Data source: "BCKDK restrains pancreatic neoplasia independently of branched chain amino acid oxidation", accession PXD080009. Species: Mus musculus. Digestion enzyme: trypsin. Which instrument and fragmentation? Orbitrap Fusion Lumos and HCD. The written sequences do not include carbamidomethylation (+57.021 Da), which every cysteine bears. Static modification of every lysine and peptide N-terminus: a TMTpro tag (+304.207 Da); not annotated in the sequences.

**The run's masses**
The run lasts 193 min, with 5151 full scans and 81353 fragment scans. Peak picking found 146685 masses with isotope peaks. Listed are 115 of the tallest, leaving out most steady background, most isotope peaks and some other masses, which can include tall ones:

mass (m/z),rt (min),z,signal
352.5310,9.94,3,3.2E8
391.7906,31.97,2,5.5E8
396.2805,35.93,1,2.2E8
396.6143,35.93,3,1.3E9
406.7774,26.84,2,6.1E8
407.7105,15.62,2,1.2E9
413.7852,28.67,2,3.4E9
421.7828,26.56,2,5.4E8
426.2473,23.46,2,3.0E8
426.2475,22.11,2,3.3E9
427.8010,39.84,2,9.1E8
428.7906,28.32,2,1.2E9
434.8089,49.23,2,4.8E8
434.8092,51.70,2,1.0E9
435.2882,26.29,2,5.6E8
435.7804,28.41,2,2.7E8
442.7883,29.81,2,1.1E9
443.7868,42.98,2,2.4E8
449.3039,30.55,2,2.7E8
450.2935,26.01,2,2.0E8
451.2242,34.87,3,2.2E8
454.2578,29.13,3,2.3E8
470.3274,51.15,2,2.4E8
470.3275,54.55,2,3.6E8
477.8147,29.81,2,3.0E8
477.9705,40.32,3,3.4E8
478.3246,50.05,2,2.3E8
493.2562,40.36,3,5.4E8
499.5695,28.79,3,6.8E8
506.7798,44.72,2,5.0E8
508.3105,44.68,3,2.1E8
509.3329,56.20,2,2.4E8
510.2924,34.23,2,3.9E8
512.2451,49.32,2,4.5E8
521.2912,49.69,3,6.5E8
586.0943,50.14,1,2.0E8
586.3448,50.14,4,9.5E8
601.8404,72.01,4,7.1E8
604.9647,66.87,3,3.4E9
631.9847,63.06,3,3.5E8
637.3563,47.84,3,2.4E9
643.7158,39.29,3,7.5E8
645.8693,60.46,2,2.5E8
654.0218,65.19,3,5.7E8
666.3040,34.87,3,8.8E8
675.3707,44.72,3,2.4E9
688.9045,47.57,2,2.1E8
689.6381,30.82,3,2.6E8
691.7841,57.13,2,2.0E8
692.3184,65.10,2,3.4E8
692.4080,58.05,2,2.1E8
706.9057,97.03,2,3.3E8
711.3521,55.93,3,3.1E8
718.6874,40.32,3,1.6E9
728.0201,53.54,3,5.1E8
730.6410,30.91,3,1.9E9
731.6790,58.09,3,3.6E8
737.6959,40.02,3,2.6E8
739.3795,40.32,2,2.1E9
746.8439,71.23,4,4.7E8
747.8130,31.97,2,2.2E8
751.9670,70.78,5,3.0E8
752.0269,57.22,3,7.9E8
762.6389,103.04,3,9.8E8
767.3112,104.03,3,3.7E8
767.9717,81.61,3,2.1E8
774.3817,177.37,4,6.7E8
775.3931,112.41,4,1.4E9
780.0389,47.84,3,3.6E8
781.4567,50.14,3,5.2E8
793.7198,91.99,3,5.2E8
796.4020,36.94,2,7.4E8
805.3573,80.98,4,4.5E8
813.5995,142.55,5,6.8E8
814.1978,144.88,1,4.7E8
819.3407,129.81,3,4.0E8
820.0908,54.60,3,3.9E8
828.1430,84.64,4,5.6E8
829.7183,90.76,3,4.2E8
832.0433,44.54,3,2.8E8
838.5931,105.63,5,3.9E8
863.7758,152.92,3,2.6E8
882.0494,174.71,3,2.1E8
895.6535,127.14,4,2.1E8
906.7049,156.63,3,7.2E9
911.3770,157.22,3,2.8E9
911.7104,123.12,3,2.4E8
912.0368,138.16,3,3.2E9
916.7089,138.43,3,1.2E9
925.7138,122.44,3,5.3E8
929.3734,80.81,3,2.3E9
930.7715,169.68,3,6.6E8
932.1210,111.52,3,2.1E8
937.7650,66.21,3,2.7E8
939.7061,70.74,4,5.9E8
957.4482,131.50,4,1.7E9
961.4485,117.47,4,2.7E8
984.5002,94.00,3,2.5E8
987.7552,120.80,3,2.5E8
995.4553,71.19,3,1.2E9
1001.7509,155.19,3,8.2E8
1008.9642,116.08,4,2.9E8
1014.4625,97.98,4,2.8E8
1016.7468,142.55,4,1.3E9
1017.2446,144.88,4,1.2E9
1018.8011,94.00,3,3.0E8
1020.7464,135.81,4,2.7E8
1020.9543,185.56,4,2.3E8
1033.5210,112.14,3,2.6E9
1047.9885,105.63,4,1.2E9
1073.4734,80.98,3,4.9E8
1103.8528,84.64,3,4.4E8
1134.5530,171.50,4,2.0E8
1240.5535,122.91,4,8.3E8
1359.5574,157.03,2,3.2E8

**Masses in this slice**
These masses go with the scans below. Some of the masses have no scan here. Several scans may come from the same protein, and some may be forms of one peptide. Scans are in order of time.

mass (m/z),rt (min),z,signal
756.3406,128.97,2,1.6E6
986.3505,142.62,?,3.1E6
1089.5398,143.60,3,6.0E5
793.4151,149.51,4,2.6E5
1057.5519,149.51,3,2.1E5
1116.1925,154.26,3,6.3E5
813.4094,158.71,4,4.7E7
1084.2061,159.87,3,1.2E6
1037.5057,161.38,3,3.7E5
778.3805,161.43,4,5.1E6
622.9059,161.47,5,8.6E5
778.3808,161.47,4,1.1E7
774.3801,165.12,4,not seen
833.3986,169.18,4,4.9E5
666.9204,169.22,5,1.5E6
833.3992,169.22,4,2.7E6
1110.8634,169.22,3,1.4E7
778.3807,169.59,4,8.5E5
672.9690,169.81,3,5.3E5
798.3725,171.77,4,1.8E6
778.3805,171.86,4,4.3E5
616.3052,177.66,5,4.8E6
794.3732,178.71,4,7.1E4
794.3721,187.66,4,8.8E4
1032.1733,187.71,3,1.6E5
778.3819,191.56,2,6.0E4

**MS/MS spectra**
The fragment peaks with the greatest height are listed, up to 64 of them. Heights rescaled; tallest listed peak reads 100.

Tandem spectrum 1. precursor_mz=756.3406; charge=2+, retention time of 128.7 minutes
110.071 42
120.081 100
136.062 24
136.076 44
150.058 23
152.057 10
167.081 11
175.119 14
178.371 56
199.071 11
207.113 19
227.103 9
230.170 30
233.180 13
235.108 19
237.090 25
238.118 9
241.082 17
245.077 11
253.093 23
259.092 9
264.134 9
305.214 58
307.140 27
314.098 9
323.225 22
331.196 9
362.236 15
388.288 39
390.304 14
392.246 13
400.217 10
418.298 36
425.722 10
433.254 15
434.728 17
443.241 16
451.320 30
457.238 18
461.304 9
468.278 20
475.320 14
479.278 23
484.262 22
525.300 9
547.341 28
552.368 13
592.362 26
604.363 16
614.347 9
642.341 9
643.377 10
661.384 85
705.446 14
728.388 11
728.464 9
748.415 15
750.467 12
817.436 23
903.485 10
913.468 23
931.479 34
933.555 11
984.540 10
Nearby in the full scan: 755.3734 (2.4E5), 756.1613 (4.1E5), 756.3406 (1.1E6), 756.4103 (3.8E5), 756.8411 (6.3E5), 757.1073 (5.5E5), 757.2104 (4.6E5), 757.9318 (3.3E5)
Peak identities:
mz,ion
120.081,Imm-F
150.058,y1
237.090,y2
305.214,intact tag
390.304,a1
418.298,b1
547.341,b2
604.363,b3
643.377,b4-H2O
661.384,b4
748.415,b5
817.436,b6-H3PO4
931.479,b7-H3PO4
Proposed peptide: IEGGSS(+79.97)NVFSM
Est. probability: 95%
Runners-up: none
From: Myosin regulatory light chain 2, ventricular/cardiac muscle isoform (Myl2, P51667)

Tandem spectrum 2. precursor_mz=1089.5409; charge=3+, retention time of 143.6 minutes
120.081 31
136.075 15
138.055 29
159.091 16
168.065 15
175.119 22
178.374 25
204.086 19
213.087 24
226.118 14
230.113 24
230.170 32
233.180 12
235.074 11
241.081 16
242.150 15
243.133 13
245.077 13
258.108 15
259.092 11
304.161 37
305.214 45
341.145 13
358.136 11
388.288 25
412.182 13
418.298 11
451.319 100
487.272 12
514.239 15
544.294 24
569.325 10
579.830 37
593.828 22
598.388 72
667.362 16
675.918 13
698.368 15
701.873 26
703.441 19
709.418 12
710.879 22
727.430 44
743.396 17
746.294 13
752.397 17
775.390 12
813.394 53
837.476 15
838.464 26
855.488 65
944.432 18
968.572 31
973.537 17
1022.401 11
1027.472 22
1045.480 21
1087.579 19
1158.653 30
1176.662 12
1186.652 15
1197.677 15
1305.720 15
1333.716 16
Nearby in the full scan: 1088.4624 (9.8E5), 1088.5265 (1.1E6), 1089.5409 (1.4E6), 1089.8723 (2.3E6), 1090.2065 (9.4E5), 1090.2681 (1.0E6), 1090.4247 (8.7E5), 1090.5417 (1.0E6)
Peak identities:
mz,ion
120.081,Imm-F
230.113,int(QT)
235.074,int(SM(+15.99))
242.150,int(QI)
243.133,int(IE)
258.108,int(EQ)
305.214,intact tag
451.319,y1
487.272,b7-H3PO4++
544.294,b8-H3PO4++
593.828,b9-H3PO4++
598.388,y2
667.362,b10-H3PO4++
703.441,b3
709.418,y3-H2O
710.879,b11-H3PO4++
727.430,y3
837.476,y4-H2O
838.464,y4-NH3
855.488,y4
968.572,y5
973.537,b7-H3PO4
1087.579,b8-H3PO4
1186.652,b9-H3PO4
1197.677,y7
1333.716,b10-H3PO4
Proposed peptide: RIEGGSS(+79.97)NVFSM(+15.99)FEQTQIQEFK
Est. probability: 70%
Runners-up: RIEGGS(+79.97)SNVFSM(+15.99)FEQTQIQEFK (30%)
These differ only in where the modification sits.
From: Myosin regulatory light chain 2, ventricular/cardiac muscle isoform (Myl2, P51667)

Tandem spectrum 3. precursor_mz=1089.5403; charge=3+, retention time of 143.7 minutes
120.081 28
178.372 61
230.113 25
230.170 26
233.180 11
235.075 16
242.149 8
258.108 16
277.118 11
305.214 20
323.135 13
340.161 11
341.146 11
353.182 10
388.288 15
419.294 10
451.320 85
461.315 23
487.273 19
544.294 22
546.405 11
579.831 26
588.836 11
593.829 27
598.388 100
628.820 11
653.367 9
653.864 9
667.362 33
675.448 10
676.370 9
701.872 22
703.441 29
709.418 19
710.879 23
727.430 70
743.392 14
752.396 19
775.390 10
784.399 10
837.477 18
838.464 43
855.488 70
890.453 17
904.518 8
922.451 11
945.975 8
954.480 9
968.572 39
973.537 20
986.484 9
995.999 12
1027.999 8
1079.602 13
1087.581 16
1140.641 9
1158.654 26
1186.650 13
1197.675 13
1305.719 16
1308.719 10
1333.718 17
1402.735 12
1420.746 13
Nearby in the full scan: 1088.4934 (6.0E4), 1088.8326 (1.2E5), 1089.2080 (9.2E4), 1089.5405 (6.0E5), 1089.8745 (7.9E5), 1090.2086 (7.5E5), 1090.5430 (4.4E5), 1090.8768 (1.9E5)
Peak identities:
mz,ion
120.081,Imm-F
230.113,int(QT)
235.075,int(SM(+15.99))
242.149,int(QI)
258.108,int(EQ)
277.118,int(FE)
305.214,intact tag
451.320,y1
461.315,b1
487.273,b7-H3PO4++
544.294,b8-H3PO4++
546.405,a2
593.829,b9-H3PO4++
598.388,y2
667.362,b10-H3PO4++
675.448,a3
703.441,b3
709.418,y3-H2O
710.879,b11-H3PO4++
727.430,y3
784.399,b12-H3PO4++
837.477,y4-H2O
838.464,y4-NH3
855.488,y4
904.518,b6
922.451,b14-H3PO4++
968.572,y5
973.537,b7-H3PO4
986.484,b15-H3PO4++
1079.602,y6-NH3
1087.581,b8-H3PO4
1186.650,b9-H3PO4
1197.675,y7
1308.719,y8-NH3
1333.718,b10-H3PO4
1420.746,b11-H3PO4
Proposed peptide: RIEGGSS(+79.97)NVFSM(+15.99)FEQTQIQEFK
Est. probability: 95%
Runners-up: none
From: Myosin regulatory light chain 2, ventricular/cardiac muscle isoform (Myl2, P51667)

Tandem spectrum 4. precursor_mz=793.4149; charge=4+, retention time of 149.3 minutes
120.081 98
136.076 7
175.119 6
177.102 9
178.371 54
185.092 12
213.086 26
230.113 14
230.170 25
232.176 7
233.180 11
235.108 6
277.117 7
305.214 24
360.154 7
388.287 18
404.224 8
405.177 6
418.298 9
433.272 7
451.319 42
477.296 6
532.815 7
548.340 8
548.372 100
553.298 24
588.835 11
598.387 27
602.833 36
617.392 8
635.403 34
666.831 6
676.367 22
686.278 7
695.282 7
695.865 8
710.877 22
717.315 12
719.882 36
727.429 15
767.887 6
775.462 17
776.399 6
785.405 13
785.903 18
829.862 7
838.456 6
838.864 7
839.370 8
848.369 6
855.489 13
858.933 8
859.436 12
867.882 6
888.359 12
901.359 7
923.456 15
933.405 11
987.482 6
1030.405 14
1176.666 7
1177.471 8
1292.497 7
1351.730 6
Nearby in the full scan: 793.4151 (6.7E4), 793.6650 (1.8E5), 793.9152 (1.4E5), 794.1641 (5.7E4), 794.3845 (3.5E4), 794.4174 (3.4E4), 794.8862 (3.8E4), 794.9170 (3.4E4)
Relative to scan 3, the neutral mass is about 95.97 Da lighter. The peaks in common include scan 3's y1, y2, y3 and y4.
Peak identities:
mz,ion
120.081,Imm-F
305.214,intact tag
405.177,int(FEQ)
451.319,y1
553.298,b8++
598.387,y2
602.833,b9++
676.367,b10++
710.877,b11-H2O++
719.882,b11++
727.429,y3
776.399,b12-H2O++
785.405,b12++
785.903,b12++ 13C
838.456,y4-NH3
855.489,y4
858.933,b13++
859.436,b13++ 13C
923.456,b14++
987.482,b15++
1351.730,b10
Proposed peptide: RIEGGSSNVFSMFEQTQIQEFK
Est. probability: 99%
Runners-up: none
From: Myosin regulatory light chain 2, ventricular/cardiac muscle isoform (Myl2, P51667)

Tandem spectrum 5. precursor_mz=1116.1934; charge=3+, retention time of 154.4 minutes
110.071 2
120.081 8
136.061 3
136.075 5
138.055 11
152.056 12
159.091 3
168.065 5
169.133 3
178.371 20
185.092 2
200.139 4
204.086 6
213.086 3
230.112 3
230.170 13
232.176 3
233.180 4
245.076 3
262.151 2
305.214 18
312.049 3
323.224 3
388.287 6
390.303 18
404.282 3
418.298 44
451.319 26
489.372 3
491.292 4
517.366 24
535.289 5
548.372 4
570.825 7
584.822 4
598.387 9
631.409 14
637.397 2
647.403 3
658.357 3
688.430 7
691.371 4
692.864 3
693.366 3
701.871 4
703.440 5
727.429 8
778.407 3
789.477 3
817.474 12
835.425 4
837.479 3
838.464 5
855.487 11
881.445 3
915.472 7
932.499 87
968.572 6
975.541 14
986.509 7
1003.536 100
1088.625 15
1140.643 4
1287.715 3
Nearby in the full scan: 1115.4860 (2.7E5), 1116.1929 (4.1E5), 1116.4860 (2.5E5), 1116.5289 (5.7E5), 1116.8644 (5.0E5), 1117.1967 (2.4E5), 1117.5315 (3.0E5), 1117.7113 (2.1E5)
Peak identities:
mz,ion
120.081,Imm-F
305.214,intact tag
451.319,y1
598.387,y2
703.440,b3
727.429,y3
837.479,y4-H2O
838.464,y4-NH3
855.487,y4
968.572,y5
Proposed peptide: RIEGGSSNVFS(+79.97)M(+15.99)FEQT(+79.97)QIQEFK
Est. probability: 25%
Runners-up: RIEGGSS(+79.97)NVFSM(+15.99)FEQT(+79.97)QIQEFK (20%); RIEGGSS(+79.97)NVFS(+79.97)M(+15.99)FEQTQIQEFK (15%); RIEGGS(+79.97)SNVFSM(+15.99)FEQT(+79.97)QIQEFK (15%)
These differ only in where the modification sits.
From: Myosin regulatory light chain 2, ventricular/cardiac muscle isoform (Myl2, P51667), if the peptide is right

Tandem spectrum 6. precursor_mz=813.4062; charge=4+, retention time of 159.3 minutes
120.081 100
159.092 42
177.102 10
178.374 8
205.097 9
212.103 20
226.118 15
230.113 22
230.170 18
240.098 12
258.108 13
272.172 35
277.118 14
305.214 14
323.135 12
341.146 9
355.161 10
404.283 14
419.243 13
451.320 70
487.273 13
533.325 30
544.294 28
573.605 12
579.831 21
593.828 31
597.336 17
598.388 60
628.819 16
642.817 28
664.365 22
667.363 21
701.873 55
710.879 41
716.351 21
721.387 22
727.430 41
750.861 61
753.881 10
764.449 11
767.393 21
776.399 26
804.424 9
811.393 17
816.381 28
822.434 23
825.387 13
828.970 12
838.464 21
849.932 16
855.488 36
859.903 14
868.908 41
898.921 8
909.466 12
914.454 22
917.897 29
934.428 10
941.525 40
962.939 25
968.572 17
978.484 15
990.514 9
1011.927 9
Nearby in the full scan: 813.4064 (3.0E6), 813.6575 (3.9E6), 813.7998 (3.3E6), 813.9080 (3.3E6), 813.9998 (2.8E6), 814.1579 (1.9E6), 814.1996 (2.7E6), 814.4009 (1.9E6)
Relative to scan 3, this peptide measures about 16.00 Da lighter. The peaks in common include scan 3's y1, y2, y3, y4 and y5.
Peak identities:
mz,ion
120.081,Imm-F
212.103,int(QT-H2O)
230.113,int(QT)
240.098,int(EQ-H2O)
258.108,int(EQ)
277.118,int(FE)
305.214,intact tag
419.243,y4-H2O++
451.320,y1
487.273,b7-H3PO4++
544.294,b8-H3PO4++
593.828,b9-H3PO4++
598.388,y2
642.817,b9++
667.363,b10-H3PO4++
710.879,b11-H3PO4++
716.351,b10++
727.430,y3
750.861,b11-H2O++
776.399,b12-H3PO4++
816.381,b12-H2O++
825.387,b12++
838.464,y4-NH3
849.932,b13-H3PO4++
855.488,y4
898.921,b13++
914.454,b14-H3PO4++
968.572,y5
978.484,b15-H3PO4++
Proposed peptide: RIEGGSS(+79.97)NVFSMFEQTQIQEFK
Est. probability: 60%
Runners-up: RIEGGS(+79.97)SNVFSMFEQTQIQEFK (40%)
These differ only in where the modification sits.
From: Myosin regulatory light chain 2, ventricular/cardiac muscle isoform (Myl2, P51667)

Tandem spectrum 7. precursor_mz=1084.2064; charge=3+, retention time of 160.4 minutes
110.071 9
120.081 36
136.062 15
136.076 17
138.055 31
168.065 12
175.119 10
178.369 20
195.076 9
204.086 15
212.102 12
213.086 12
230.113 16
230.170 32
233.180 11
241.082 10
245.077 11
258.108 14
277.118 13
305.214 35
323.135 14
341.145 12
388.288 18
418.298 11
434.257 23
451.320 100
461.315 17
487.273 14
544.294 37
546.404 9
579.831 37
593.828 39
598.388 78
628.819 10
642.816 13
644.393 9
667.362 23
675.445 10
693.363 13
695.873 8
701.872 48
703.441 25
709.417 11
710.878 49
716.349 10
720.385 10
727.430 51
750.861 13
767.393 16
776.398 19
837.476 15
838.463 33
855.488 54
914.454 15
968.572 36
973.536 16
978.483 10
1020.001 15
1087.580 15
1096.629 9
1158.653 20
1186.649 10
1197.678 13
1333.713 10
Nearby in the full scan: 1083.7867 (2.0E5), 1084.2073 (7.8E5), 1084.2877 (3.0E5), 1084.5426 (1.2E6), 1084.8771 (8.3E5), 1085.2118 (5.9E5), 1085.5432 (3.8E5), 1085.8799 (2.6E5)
Relative to scan 3, this peptide measures about 16.00 Da lighter. Shared peaks include that scan's b1, b3, y1, y2, y3, y4, y5 and y7.
Peak identities:
mz,ion
120.081,Imm-F
212.102,int(QT-H2O)
230.113,int(QT)
258.108,int(EQ)
277.118,int(FE)
305.214,intact tag
451.320,y1
461.315,b1
487.273,b7-H3PO4++
544.294,b8-H3PO4++
546.404,a2
593.828,b9-H3PO4++
598.388,y2
642.816,b9++
667.362,b10-H3PO4++
675.445,a3
703.441,b3
709.417,y3-H2O
710.878,b11-H3PO4++
716.349,b10++
727.430,y3
750.861,b11-H2O++
776.398,b12-H3PO4++
837.476,y4-H2O
838.463,y4-NH3
855.488,y4
914.454,b14-H3PO4++
968.572,y5
973.536,b7-H3PO4
978.483,b15-H3PO4++
1087.580,b8-H3PO4
1096.629,y6
1186.649,b9-H3PO4
1197.678,y7
1333.713,b10-H3PO4
Proposed peptide: RIEGGSS(+79.97)NVFSMFEQTQIQEFK
Est. probability: 70%
Runners-up: RIEGGS(+79.97)SNVFSMFEQTQIQEFK (30%)
These differ only in where the modification sits.
From: Myosin regulatory light chain 2, ventricular/cardiac muscle isoform (Myl2, P51667)

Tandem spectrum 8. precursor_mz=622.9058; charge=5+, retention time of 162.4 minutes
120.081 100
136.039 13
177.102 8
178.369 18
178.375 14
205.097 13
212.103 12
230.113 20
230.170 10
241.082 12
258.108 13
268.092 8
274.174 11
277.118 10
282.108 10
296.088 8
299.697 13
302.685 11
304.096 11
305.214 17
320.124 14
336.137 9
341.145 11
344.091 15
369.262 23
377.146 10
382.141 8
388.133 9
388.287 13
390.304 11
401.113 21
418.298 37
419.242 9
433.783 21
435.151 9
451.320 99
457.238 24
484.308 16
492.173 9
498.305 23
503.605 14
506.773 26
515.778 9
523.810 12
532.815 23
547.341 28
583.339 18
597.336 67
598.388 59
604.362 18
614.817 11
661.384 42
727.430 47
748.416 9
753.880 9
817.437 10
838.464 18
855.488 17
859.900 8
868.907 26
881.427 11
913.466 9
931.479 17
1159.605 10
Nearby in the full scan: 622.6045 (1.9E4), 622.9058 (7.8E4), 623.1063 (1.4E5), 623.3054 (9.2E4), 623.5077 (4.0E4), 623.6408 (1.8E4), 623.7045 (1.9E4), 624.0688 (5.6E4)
Compared with scan 3, the neutral mass is about 156.11 Da lighter. The peaks in common include that scan's y1, y2, y3 and y4. Shifted by that mass: scan 3's b3 to 547.341 (b2 here), b6 to 748.416 (b5 here).
Peak identities:
mz,ion
120.081,Imm-F
212.103,int(QT-H2O)
230.113,int(QT)
258.108,int(EQ)
277.118,int(FE)
299.697,y2++
305.214,intact tag
382.141,int(FSM(+15.99))
390.304,a1
418.298,b1
419.242,y4-H2O++
451.320,y1
547.341,b2
598.388,y2
604.362,b3
661.384,b4
727.430,y3
748.416,b5
817.437,b6-H3PO4
838.464,y4-NH3
855.488,y4
931.479,b7-H3PO4
Proposed peptide: IEGGSS(+79.97)NVFSM(+15.99)FEQTQIQEFK
Est. probability: 95%
Runners-up: none
From: Myosin regulatory light chain 2, ventricular/cardiac muscle isoform (Myl2, P51667)

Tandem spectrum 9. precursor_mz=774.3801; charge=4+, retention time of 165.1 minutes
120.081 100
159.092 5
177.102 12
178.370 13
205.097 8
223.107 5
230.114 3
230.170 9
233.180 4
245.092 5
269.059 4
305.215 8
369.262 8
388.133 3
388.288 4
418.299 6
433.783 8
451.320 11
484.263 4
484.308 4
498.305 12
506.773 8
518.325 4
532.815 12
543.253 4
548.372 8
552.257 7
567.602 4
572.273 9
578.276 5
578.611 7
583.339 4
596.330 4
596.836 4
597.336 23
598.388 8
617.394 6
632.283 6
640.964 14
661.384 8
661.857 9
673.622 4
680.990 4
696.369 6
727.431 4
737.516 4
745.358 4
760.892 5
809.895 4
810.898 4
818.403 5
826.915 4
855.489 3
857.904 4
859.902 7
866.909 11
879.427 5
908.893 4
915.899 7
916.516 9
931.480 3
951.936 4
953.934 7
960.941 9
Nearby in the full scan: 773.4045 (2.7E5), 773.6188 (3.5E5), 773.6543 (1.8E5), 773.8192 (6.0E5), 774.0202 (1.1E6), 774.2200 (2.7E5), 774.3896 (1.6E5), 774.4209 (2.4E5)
Peak identities:
mz,ion
120.081,Imm-F
305.215,intact tag
418.299,b1
451.320,y1
598.388,y2
661.384,b4
727.431,y3
855.489,y4
931.480,b7-H3PO4
Proposed peptide: IEGGSS(+79.97)NVFSMFEQTQIQEFK
Est. probability: 30%
Runners-up: IEGGS(+79.97)SNVFSMFEQTQIQEFK (25%); IEGGSSNVFS(+79.97)MFEQTQIQEFK (20%); IEGGSSNVFSMFEQT(+79.97)QIQEFK (10%)
These differ only in where the modification sits.
From: Myosin regulatory light chain 2, ventricular/cardiac muscle isoform (Myl2, P51667)

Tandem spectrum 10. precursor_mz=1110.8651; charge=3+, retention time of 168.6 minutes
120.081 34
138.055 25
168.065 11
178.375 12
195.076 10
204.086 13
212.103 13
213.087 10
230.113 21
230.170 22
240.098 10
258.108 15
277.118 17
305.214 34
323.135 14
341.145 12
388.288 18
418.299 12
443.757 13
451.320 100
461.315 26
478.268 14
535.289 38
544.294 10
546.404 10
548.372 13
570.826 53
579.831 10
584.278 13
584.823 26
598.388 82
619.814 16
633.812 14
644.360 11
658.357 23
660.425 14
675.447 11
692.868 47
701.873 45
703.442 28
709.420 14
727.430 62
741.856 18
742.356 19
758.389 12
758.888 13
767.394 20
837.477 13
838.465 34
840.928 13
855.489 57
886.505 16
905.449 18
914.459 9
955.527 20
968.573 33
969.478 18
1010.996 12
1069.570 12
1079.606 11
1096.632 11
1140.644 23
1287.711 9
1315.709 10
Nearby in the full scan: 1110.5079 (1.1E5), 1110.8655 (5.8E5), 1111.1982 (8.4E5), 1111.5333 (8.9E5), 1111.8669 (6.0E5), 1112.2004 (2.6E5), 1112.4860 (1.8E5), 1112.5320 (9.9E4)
Relative to scan 3, the neutral mass is about 63.97 Da heavier. Recurring here: that scan's b1, b3, y1, y2, y3, y4 and y5.
Peak identities:
mz,ion
120.081,Imm-F
212.103,int(QT-H2O)
230.113,int(QT)
240.098,int(EQ-H2O)
258.108,int(EQ)
277.118,int(FE)
305.214,intact tag
443.757,b6-H3PO4++
451.320,y1
461.315,b1
546.404,a2
584.278,b8-H3PO4++
598.388,y2
633.812,b9-H3PO4++
675.447,a3
703.442,b3
709.420,y3-H2O
727.430,y3
837.477,y4-H2O
838.465,y4-NH3
855.489,y4
886.505,b6-H3PO4
968.573,y5
1079.606,y6-NH3
1096.632,y6
Proposed peptide: RIEGGS(+79.97)S(+79.97)NVFSMFEQTQIQEFK
Est. probability: 65%
Runners-up: RIEGGS(+79.97)SNVFSMFEQT(+79.97)QIQEFK (30%); RIEGGS(+79.97)SNVFS(+79.97)MFEQTQIQEFK (5%)
These differ only in where the modification sits.
From: Myosin regulatory light chain 2, ventricular/cardiac muscle isoform (Myl2, P51667)

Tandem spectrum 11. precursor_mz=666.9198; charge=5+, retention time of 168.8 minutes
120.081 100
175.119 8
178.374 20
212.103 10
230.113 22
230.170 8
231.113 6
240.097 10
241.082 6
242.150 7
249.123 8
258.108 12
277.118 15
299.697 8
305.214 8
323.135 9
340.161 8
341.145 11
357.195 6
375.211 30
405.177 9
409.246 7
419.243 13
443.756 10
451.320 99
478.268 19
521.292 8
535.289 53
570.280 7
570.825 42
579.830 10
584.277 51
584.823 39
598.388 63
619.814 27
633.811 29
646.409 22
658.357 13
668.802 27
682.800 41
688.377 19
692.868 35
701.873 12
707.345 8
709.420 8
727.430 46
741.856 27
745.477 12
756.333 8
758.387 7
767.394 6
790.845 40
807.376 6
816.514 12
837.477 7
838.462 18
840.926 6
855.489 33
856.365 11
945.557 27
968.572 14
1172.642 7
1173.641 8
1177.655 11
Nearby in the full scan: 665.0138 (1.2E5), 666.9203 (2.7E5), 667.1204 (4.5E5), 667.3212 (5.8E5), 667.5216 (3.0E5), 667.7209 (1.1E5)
Against scan 3, this peptide measures about 63.96 Da heavier. Recurring here: that scan's y1, y2, y3, y4 and y5.
Peak identities:
mz,ion
120.081,Imm-F
212.103,int(QT-H2O)
230.113,int(QT)
240.097,int(EQ-H2O)
242.150,int(QI)
249.123,int(FE-CO)
258.108,int(EQ)
277.118,int(FE)
299.697,y2++
305.214,intact tag
405.177,int(FEQ)
409.246,b5++
419.243,y4-H2O++
443.756,b6-H3PO4++
451.320,y1
584.277,b8-H3PO4++
598.388,y2
633.811,b9-H3PO4++
682.800,b9++
707.345,b10-H3PO4++
709.420,y3-H2O
727.430,y3
756.333,b10++
790.845,b11-H2O++
837.477,y4-H2O
838.462,y4-NH3
855.489,y4
856.365,b12-H2O++
968.572,y5
Proposed peptide: RIEGGS(+79.97)S(+79.97)NVFSMFEQTQIQEFK
Est. probability: 90%
Runners-up: none
From: Myosin regulatory light chain 2, ventricular/cardiac muscle isoform (Myl2, P51667)

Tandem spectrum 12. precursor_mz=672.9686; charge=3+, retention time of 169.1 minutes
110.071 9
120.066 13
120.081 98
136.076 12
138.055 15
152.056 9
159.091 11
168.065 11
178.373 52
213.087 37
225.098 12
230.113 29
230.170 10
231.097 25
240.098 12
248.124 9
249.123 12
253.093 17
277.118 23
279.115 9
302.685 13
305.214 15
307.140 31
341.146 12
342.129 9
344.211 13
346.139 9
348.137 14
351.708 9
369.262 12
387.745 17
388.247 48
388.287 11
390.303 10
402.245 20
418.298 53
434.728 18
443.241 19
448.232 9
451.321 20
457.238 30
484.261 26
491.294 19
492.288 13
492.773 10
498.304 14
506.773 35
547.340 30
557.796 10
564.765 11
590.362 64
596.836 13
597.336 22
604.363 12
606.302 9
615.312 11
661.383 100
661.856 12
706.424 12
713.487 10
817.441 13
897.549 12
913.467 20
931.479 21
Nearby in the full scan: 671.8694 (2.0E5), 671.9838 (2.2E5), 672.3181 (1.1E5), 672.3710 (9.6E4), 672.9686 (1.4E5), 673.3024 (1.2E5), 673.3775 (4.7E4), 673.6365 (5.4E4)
Compared with scan 1, the neutral mass is about 505.22 Da heavier. The peaks in common include that scan's b1, b2, b3 and b4.
Peak identities:
mz,ion
120.066,y1
120.081,Imm-F
230.113,y2-H2O
231.097,y2-NH3
248.124,y2
305.214,intact tag
390.303,a1
418.298,b1
547.340,b2
604.363,b3
661.383,b4
817.441,b6-H3PO4
931.479,b7-H3PO4
Proposed peptide: IEGGSS(+79.97)NVFSMFEQT
Est. probability: 55%
Runners-up: IEGGS(+79.97)SNVFSMFEQT (40%)
These differ only in where the modification sits.
From: Myosin regulatory light chain 2, ventricular/cardiac muscle isoform (Myl2, P51667)

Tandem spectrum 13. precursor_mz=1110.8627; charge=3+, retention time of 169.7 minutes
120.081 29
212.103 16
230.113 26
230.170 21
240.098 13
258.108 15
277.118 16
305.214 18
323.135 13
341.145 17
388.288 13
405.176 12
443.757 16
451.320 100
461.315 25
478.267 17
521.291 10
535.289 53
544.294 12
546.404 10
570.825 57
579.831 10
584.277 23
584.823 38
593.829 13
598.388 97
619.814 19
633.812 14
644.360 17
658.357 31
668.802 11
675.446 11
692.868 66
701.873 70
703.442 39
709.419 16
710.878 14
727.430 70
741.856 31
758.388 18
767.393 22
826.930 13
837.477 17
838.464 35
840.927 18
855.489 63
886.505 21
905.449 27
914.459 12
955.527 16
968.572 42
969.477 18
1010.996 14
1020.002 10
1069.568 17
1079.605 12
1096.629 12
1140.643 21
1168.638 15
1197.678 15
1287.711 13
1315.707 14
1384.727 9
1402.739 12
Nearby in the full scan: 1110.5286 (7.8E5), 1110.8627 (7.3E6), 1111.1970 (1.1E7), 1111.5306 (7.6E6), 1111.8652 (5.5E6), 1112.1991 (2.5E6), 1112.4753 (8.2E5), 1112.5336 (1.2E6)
The same neutral mass as scan 11, in a different charge state. A modification may sit on another residue here, which would move the fragments between the two sites. Recurring here: that scan's y1, y2, y3, y4 and y5.
Peak identities:
mz,ion
120.081,Imm-F
230.113,int(EQ-CO)
240.098,int(EQ-H2O)
258.108,int(EQ)
277.118,int(FE)
305.214,intact tag
405.176,int(FEQ)
443.757,b6-H3PO4++
451.320,y1
461.315,b1
544.294,b8-H3PO4++
546.404,a2
584.277,b8-H2O++
593.829,b9-H3PO4++
598.388,y2
633.812,b9-H2O++
675.446,a3
703.442,b3
709.419,y3-H2O
710.878,b11-H3PO4++
727.430,y3
837.477,y4-H2O
838.464,y4-NH3
855.489,y4
886.505,b6-H3PO4
914.459,b14-H3PO4++
968.572,y5
1079.605,y6-NH3
1096.629,y6
Proposed peptide: RIEGGS(+79.97)SNVFSMFEQT(+79.97)QIQEFK
Est. probability: 55%
Runners-up: RIEGGS(+79.97)S(+79.97)NVFSMFEQTQIQEFK (20%); RIEGGS(+79.97)SNVFS(+79.97)MFEQTQIQEFK (20%)
These differ only in where the modification sits.
From: Myosin regulatory light chain 2, ventricular/cardiac muscle isoform (Myl2, P51667)

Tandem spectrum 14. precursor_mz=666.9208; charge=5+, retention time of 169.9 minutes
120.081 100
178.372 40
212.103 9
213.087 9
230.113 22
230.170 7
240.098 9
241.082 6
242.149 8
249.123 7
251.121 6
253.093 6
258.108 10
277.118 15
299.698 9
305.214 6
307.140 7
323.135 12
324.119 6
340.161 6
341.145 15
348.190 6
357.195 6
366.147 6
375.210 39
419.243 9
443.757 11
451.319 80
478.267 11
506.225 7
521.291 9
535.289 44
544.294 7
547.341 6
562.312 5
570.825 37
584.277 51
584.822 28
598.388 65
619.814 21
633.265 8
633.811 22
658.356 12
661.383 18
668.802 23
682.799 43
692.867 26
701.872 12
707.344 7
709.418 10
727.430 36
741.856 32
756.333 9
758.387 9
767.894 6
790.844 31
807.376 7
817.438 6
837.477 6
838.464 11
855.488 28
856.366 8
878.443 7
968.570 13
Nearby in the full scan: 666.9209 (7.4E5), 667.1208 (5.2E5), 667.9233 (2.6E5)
The same precursor as scan 11. Shared peaks include that scan's b9++, b10++, y1, y2, y2++, y3, y4 and y5.
Peak identities:
mz,ion
120.081,Imm-F
212.103,int(QT-H2O)
230.113,int(QT)
240.098,int(EQ-H2O)
242.149,int(QI)
249.123,int(FE-CO)
258.108,int(EQ)
277.118,int(FE)
299.698,y2++
305.214,intact tag
366.147,int(FSM)
419.243,y4-H2O++
443.757,b6-H3PO4++
451.319,y1
506.225,int(FEQT)
584.277,b8-H3PO4++
598.388,y2
633.265,b8++
633.811,b9-H3PO4++
682.799,b9++
707.344,b10-H3PO4++
709.418,y3-H2O
727.430,y3
756.333,b10++
790.844,b11-H2O++
837.477,y4-H2O
838.464,y4-NH3
855.488,y4
856.366,b12-H2O++
968.570,y5
Proposed peptide: RIEGGS(+79.97)S(+79.97)NVFSMFEQTQIQEFK
Est. probability: 90%
Runners-up: none
From: Myosin regulatory light chain 2, ventricular/cardiac muscle isoform (Myl2, P51667)

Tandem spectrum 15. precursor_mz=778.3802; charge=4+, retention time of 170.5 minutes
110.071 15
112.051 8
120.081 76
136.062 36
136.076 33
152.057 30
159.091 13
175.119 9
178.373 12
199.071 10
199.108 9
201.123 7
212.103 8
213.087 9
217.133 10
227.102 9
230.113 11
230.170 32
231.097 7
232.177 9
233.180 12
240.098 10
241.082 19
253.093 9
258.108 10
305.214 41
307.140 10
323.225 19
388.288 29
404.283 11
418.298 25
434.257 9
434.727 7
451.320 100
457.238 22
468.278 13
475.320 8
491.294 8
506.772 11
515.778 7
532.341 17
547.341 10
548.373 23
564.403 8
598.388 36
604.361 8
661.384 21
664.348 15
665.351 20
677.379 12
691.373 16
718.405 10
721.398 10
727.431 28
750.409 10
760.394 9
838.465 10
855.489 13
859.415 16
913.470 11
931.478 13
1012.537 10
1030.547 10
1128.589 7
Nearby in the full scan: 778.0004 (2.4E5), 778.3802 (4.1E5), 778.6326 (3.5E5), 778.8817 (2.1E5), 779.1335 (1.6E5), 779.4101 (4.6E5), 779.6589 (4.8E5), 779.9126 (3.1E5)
Peak identities:
mz,ion
120.081,Imm-F
305.214,intact tag
418.298,b1
451.320,y1
547.341,b2
598.388,y2
604.361,b3
661.384,b4
727.431,y3
838.465,y4-NH3
855.489,y4
931.478,b7-H3PO4
1030.547,b8-H3PO4
Proposed peptide: IEGGS(+79.97)SNVFSM(+15.99)FEQTQIQEFK
Est. probability: 50%
Runners-up: IEGGSS(+79.97)NVFSM(+15.99)FEQTQIQEFK (50%)
These differ only in where the modification sits.
From: Myosin regulatory light chain 2, ventricular/cardiac muscle isoform (Myl2, P51667)

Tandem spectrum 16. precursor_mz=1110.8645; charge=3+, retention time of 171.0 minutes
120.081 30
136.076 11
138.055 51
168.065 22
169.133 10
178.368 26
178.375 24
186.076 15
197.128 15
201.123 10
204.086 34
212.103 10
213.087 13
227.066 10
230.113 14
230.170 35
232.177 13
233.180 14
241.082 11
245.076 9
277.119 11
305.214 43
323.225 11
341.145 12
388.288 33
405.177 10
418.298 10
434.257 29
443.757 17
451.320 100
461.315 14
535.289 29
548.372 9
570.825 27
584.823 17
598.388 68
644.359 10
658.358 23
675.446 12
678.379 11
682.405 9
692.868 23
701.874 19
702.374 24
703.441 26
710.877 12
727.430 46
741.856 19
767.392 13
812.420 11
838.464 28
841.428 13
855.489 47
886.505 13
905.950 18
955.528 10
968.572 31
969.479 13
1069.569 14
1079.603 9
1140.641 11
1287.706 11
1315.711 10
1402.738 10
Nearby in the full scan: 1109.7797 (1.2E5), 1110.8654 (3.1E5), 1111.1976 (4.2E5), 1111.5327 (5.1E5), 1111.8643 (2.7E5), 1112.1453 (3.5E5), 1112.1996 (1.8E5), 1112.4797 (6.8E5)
Same neutral mass as scan 14, in a different charge state. A modification may sit on another residue here, which would move the fragments between the two sites. The peaks in common include scan 14's y1, y2, y3, y4 and y5.
Peak identities:
mz,ion
120.081,Imm-F
305.214,intact tag
405.177,int(FEQ)
443.757,b6-H3PO4++
451.320,y1
461.315,b1
598.388,y2
675.446,a3
703.441,b3
710.877,b11-H3PO4++
727.430,y3
838.464,y4-NH3
855.489,y4
886.505,b6-H3PO4
968.572,y5
1079.603,y6-NH3
Proposed peptide: RIEGGS(+79.97)SNVFSMFEQT(+79.97)QIQEFK
Est. probability: 65%
Runners-up: RIEGGSSNVFS(+79.97)MFEQT(+79.97)QIQEFK (10%); RIEGGS(+79.97)SNVFS(+79.97)MFEQTQIQEFK (5%); RIEGGS(+79.97)S(+79.97)NVFSMFEQTQIQEFK (5%)
These differ only in where the modification sits.
From: Myosin regulatory light chain 2, ventricular/cardiac muscle isoform (Myl2, P51667)

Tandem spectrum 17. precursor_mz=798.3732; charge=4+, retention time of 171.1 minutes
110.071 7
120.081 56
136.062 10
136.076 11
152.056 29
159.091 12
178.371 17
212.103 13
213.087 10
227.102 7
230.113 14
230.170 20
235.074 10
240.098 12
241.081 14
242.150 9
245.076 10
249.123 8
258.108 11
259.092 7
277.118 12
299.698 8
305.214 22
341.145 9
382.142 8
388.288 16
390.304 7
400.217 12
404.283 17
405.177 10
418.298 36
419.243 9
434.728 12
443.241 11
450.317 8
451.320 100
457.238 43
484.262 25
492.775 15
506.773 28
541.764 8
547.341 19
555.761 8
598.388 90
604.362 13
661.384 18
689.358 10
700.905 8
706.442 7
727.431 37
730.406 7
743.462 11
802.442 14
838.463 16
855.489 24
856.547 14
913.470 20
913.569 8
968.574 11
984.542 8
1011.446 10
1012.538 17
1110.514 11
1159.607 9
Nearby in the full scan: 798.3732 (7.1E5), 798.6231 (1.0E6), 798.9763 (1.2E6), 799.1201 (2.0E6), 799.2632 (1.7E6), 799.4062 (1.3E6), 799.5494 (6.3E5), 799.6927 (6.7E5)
Compared with scan 8, the neutral mass is about 79.97 Da heavier. Recurring here: that scan's b2, b3, b4, y1, y2, y2++, y3 and y4.
Peak identities:
mz,ion
120.081,Imm-F
212.103,int(QT-H2O)
230.113,int(QT)
235.074,int(SM(+15.99))
240.098,int(EQ-H2O)
242.150,int(QI)
249.123,int(FE-CO)
258.108,int(EQ)
277.118,int(FE)
299.698,y2++
305.214,intact tag
382.142,int(FSM(+15.99))
390.304,a1
405.177,int(FEQ)
418.298,b1
419.243,y4-H2O++
451.320,y1
547.341,b2
598.388,y2
604.362,b3
661.384,b4
727.431,y3
730.406,b5-H3PO4
838.463,y4-NH3
855.489,y4
968.574,y5
1011.446,b7-H3PO4
1110.514,b8-H3PO4
Proposed peptide: IEGGS(+79.97)S(+79.97)NVFSM(+15.99)FEQTQIQEFK
Est. probability: 99%
Runners-up: none
From: Myosin regulatory light chain 2, ventricular/cardiac muscle isoform (Myl2, P51667)

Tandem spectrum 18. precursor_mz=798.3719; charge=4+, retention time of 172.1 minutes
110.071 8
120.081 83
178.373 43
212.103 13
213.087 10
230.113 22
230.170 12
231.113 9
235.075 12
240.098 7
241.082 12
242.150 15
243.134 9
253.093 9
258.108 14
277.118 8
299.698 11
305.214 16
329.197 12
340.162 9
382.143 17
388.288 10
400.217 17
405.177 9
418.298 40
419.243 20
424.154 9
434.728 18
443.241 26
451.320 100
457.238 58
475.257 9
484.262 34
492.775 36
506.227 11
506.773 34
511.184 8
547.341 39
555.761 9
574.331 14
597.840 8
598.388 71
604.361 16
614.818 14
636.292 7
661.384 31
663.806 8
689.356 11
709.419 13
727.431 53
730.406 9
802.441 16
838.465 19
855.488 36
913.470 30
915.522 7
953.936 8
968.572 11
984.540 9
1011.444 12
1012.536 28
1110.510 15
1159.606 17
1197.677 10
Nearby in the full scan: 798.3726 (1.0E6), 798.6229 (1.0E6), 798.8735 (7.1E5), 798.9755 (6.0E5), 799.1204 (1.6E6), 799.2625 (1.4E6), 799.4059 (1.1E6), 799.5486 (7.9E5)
Same precursor as scan 17. Recurring here: that scan's b3, b4, y1, y2, y2++, y3, y4 and y5.
Peak identities:
mz,ion
120.081,Imm-F
212.103,int(QT-H2O)
230.113,int(QT)
235.075,int(SM(+15.99))
240.098,int(EQ-H2O)
242.150,int(QI)
258.108,int(EQ)
277.118,int(FE)
299.698,y2++
305.214,intact tag
382.143,int(FSM(+15.99))
405.177,int(FEQ)
418.298,b1
419.243,y4-H2O++
424.154,int(M(+15.99)FE)
451.320,y1
506.227,int(FEQT)
511.184,int(SM(+15.99)FE)
547.341,b2
598.388,y2
604.361,b3
661.384,b4
709.419,y3-H2O
727.431,y3
730.406,b5-H3PO4
838.465,y4-NH3
855.488,y4
968.572,y5
1011.444,b7-H3PO4
1110.510,b8-H3PO4
1197.677,y7
Proposed peptide: IEGGS(+79.97)S(+79.97)NVFSM(+15.99)FEQTQIQEFK
Est. probability: 99%
Runners-up: none
From: Myosin regulatory light chain 2, ventricular/cardiac muscle isoform (Myl2, P51667)

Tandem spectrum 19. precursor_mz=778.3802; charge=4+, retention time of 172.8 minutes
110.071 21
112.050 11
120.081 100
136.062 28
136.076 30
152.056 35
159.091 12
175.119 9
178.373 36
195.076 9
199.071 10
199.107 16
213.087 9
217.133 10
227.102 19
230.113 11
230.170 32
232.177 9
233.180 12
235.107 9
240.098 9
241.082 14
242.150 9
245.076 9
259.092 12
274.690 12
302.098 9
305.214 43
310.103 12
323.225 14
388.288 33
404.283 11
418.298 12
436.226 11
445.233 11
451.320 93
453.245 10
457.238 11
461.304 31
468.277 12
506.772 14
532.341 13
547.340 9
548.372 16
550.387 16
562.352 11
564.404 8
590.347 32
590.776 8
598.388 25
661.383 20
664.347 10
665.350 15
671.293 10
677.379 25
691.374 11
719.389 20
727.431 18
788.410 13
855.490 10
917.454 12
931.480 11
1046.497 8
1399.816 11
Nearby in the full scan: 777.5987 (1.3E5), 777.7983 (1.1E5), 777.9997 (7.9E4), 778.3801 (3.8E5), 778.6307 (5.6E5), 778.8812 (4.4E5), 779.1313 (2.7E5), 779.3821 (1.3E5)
Peak identities:
mz,ion
120.081,Imm-F
305.214,intact tag
418.298,b1
451.320,y1
547.340,b2
598.388,y2
661.383,b4
727.431,y3
855.490,y4
931.480,b7-H3PO4
Proposed peptide: IEGGSS(+79.97)NVFSM(+15.99)FEQTQIQEFK
Est. probability: 40%
Runners-up: IEGGS(+79.97)SNVFSM(+15.99)FEQTQIQEFK (35%); IEGGSSNVFS(+79.97)M(+15.99)FEQTQIQEFK (5%)
These differ only in where the modification sits.
From: Myosin regulatory light chain 2, ventricular/cardiac muscle isoform (Myl2, P51667)

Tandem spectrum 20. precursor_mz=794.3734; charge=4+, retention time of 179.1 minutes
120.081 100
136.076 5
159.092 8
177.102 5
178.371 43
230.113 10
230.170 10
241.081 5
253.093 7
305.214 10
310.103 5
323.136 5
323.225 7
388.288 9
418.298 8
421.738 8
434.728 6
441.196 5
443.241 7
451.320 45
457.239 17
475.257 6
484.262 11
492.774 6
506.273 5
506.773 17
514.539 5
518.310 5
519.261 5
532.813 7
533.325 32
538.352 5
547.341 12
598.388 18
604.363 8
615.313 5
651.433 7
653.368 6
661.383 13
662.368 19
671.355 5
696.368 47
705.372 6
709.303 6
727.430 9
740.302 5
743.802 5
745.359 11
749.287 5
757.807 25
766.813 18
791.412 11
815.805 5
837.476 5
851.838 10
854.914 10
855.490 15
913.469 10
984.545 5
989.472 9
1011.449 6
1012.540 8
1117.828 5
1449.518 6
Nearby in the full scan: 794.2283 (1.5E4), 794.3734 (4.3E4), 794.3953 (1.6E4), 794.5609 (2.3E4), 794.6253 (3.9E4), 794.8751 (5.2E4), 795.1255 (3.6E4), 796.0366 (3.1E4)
Against scan 18, this peptide measures about 15.99 Da lighter. Shared peaks include that scan's b1, b2, b3, b4, y1, y2, y3 and y4.
Peak identities:
mz,ion
120.081,Imm-F
305.214,intact tag
418.298,b1
451.320,y1
547.341,b2
598.388,y2
604.363,b3
661.383,b4
727.430,y3
837.476,y4-H2O
855.490,y4
1011.449,b7-H3PO4
Proposed peptide: IEGGS(+79.97)S(+79.97)NVFSMFEQTQIQEFK
Est. probability: 70%
Runners-up: IEGGS(+79.97)SNVFS(+79.97)MFEQTQIQEFK (10%)
These differ only in where the modification sits.
From: Myosin regulatory light chain 2, ventricular/cardiac muscle isoform (Myl2, P51667), if the peptide is right

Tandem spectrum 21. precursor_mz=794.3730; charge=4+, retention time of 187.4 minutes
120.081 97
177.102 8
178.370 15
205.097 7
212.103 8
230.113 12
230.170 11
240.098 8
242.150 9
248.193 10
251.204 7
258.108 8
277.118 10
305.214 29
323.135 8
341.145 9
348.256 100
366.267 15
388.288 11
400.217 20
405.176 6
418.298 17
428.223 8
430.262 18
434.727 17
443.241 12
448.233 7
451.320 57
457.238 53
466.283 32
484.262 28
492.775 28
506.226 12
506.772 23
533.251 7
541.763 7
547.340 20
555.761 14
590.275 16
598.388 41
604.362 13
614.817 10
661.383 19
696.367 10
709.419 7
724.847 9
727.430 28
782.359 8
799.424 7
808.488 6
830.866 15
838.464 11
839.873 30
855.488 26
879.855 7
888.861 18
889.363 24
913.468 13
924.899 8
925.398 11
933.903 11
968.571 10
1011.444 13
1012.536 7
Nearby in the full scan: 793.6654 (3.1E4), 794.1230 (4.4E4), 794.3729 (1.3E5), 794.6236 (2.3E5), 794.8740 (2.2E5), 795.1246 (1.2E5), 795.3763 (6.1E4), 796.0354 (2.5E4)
Compared with scan 18, this peptide measures about 16.00 Da lighter. Shared peaks include that scan's b2, b3, b4, y1, y2, y3, y4 and y5.
Peak identities:
mz,ion
120.081,Imm-F
305.214,intact tag
405.176,int(FEQ)
418.298,b1
451.320,y1
506.226,int(FEQT)
547.340,b2
598.388,y2
604.362,b3
661.383,b4
709.419,y3-H2O
727.430,y3
838.464,y4-NH3
855.488,y4
968.571,y5
1011.444,b7-H3PO4
Proposed peptide: IEGGS(+79.97)S(+79.97)NVFSMFEQTQIQEFK
Est. probability: 98%
Runners-up: none
From: Myosin regulatory light chain 2, ventricular/cardiac muscle isoform (Myl2, P51667)

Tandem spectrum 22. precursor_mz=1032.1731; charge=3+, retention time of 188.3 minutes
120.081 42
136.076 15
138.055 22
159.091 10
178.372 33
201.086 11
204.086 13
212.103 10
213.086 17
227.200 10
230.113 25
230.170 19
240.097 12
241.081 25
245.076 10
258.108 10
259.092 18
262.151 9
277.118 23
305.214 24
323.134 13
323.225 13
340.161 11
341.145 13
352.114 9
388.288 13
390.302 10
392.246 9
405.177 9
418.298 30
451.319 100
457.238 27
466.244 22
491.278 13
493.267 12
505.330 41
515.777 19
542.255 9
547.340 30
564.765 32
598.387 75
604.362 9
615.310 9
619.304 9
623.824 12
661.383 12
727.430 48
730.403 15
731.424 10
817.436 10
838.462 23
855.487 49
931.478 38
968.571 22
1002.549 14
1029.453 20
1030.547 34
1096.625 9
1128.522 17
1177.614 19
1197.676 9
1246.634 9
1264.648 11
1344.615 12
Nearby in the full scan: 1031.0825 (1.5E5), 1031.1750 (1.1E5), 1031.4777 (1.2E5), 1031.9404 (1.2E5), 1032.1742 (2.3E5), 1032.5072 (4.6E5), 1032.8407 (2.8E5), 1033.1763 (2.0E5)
Against scan 21, the neutral mass is about 79.97 Da lighter. The peaks in common include scan 21's b2, b3, b4, y1, y2, y3, y4 and y5.
Peak identities:
mz,ion
120.081,Imm-F
212.103,int(QT-H2O)
230.113,int(QT)
240.097,int(EQ-H2O)
258.108,int(EQ)
277.118,int(FE)
305.214,intact tag
390.302,a1
405.177,int(FEQ)
418.298,b1
451.319,y1
547.340,b2
598.387,y2
604.362,b3
661.383,b4
727.430,y3
730.403,b5-H3PO4
817.436,b6-H3PO4
838.462,y4-NH3
855.487,y4
931.478,b7-H3PO4
968.571,y5
1029.453,b7
1030.547,b8-H3PO4
1096.625,y6
1128.522,b8
1177.614,b9-H3PO4
1197.676,y7
1264.648,b10-H3PO4
1344.615,b10-H2O
Proposed peptide: IEGGS(+79.97)SNVFSMFEQTQIQEFK
Est. probability: 70%
Runners-up: IEGGSS(+79.97)NVFSMFEQTQIQEFK (25%)
These differ only in where the modification sits.
From: Myosin regulatory light chain 2, ventricular/cardiac muscle isoform (Myl2, P51667)

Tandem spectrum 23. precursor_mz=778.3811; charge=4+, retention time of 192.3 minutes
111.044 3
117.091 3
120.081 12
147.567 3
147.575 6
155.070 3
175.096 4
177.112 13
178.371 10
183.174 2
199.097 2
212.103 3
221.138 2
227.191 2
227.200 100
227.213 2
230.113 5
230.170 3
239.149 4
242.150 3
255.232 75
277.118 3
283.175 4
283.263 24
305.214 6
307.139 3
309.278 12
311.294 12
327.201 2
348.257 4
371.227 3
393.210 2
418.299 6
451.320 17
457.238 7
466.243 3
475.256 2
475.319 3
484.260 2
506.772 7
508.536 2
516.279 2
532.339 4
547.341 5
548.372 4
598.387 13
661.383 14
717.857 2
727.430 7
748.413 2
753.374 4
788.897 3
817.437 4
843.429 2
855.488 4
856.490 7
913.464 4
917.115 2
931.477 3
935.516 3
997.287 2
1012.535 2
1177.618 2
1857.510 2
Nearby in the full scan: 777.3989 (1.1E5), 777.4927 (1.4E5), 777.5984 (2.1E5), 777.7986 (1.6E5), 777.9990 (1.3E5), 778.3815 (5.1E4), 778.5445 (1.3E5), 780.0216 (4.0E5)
Same neutral mass as scan 8, in a different charge state, but 30 min later. Recurring here: scan 8's b1, b2, b4, b5, y1, y2, y3 and y4.
Peak identities:
mz,ion
120.081,Imm-F
305.214,intact tag
418.299,b1
451.320,y1
547.341,b2
598.387,y2
661.383,b4
727.430,y3
748.413,b5
817.437,b6-H3PO4
855.488,y4
931.477,b7-H3PO4
1177.618,b9-H3PO4
Proposed peptide: IEGGSS(+79.97)NVFSM(+15.99)FEQTQIQEFK
Est. probability: 90%
Runners-up: none
From: Myosin regulatory light chain 2, ventricular/cardiac muscle isoform (Myl2, P51667)

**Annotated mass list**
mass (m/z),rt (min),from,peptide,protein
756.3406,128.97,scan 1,IEGGSS(+79.97)NVFSM,Myl2
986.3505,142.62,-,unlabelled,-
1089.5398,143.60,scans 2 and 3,RIEGGSS(+79.97)NVFSM(+15.99)FEQTQIQEFK,Myl2
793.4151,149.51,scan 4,RIEGGSSNVFSMFEQTQIQEFK,Myl2
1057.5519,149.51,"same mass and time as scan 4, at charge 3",RIEGGSSNVFSMFEQTQIQEFK,Myl2
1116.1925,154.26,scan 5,RIEGGSSNVFS(+79.97)M(+15.99)FEQT(+79.97)QIQEFK (only a guess),"Myl2, if the peptide is right"
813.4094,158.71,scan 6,RIEGGSS(+79.97)NVFSMFEQTQIQEFK (site uncertain),Myl2
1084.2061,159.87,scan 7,RIEGGSS(+79.97)NVFSMFEQTQIQEFK (site uncertain),Myl2
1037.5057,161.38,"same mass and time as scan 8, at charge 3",IEGGSS(+79.97)NVFSM(+15.99)FEQTQIQEFK,Myl2
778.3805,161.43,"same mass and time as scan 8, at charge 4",IEGGSS(+79.97)NVFSM(+15.99)FEQTQIQEFK,Myl2
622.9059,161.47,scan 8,IEGGSS(+79.97)NVFSM(+15.99)FEQTQIQEFK,Myl2
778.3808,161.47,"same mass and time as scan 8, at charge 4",IEGGSS(+79.97)NVFSM(+15.99)FEQTQIQEFK,Myl2
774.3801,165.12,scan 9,IEGGSS(+79.97)NVFSMFEQTQIQEFK (site uncertain),Myl2
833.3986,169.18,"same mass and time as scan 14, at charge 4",RIEGGS(+79.97)S(+79.97)NVFSMFEQTQIQEFK,Myl2
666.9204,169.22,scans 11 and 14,RIEGGS(+79.97)S(+79.97)NVFSMFEQTQIQEFK,Myl2
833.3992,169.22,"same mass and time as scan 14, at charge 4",RIEGGS(+79.97)S(+79.97)NVFSMFEQTQIQEFK,Myl2
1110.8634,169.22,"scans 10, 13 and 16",RIEGGS(+79.97)S(+79.97)NVFSMFEQTQIQEFK (site uncertain),Myl2
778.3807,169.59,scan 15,IEGGS(+79.97)SNVFSM(+15.99)FEQTQIQEFK (site uncertain),Myl2
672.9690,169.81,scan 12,IEGGSS(+79.97)NVFSMFEQT (site uncertain),Myl2
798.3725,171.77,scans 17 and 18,IEGGS(+79.97)S(+79.97)NVFSM(+15.99)FEQTQIQEFK,Myl2
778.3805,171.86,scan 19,IEGGSS(+79.97)NVFSM(+15.99)FEQTQIQEFK (site uncertain),Myl2
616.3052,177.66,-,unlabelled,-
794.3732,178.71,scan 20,IEGGS(+79.97)S(+79.97)NVFSMFEQTQIQEFK (uncertain),"Myl2, if the peptide is right"
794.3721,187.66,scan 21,IEGGS(+79.97)S(+79.97)NVFSMFEQTQIQEFK,Myl2
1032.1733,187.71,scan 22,IEGGS(+79.97)SNVFSMFEQTQIQEFK (site uncertain),Myl2
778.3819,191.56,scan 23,IEGGSS(+79.97)NVFSM(+15.99)FEQTQIQEFK,Myl2

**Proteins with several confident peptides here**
- Scans 1, 2, 3, 4, 6, 7, 8, 9, 10, 11, 12, 13, 14, 15, 16, 17, 18, 19, 21, 22 and 23: 4 peptides of Myosin regulatory light chain 2, ventricular/cardiac muscle isoform (Myl2, P51667). These scans cover residues 9-30 of its 166 residues. Scans 5 and 20 may belong here too.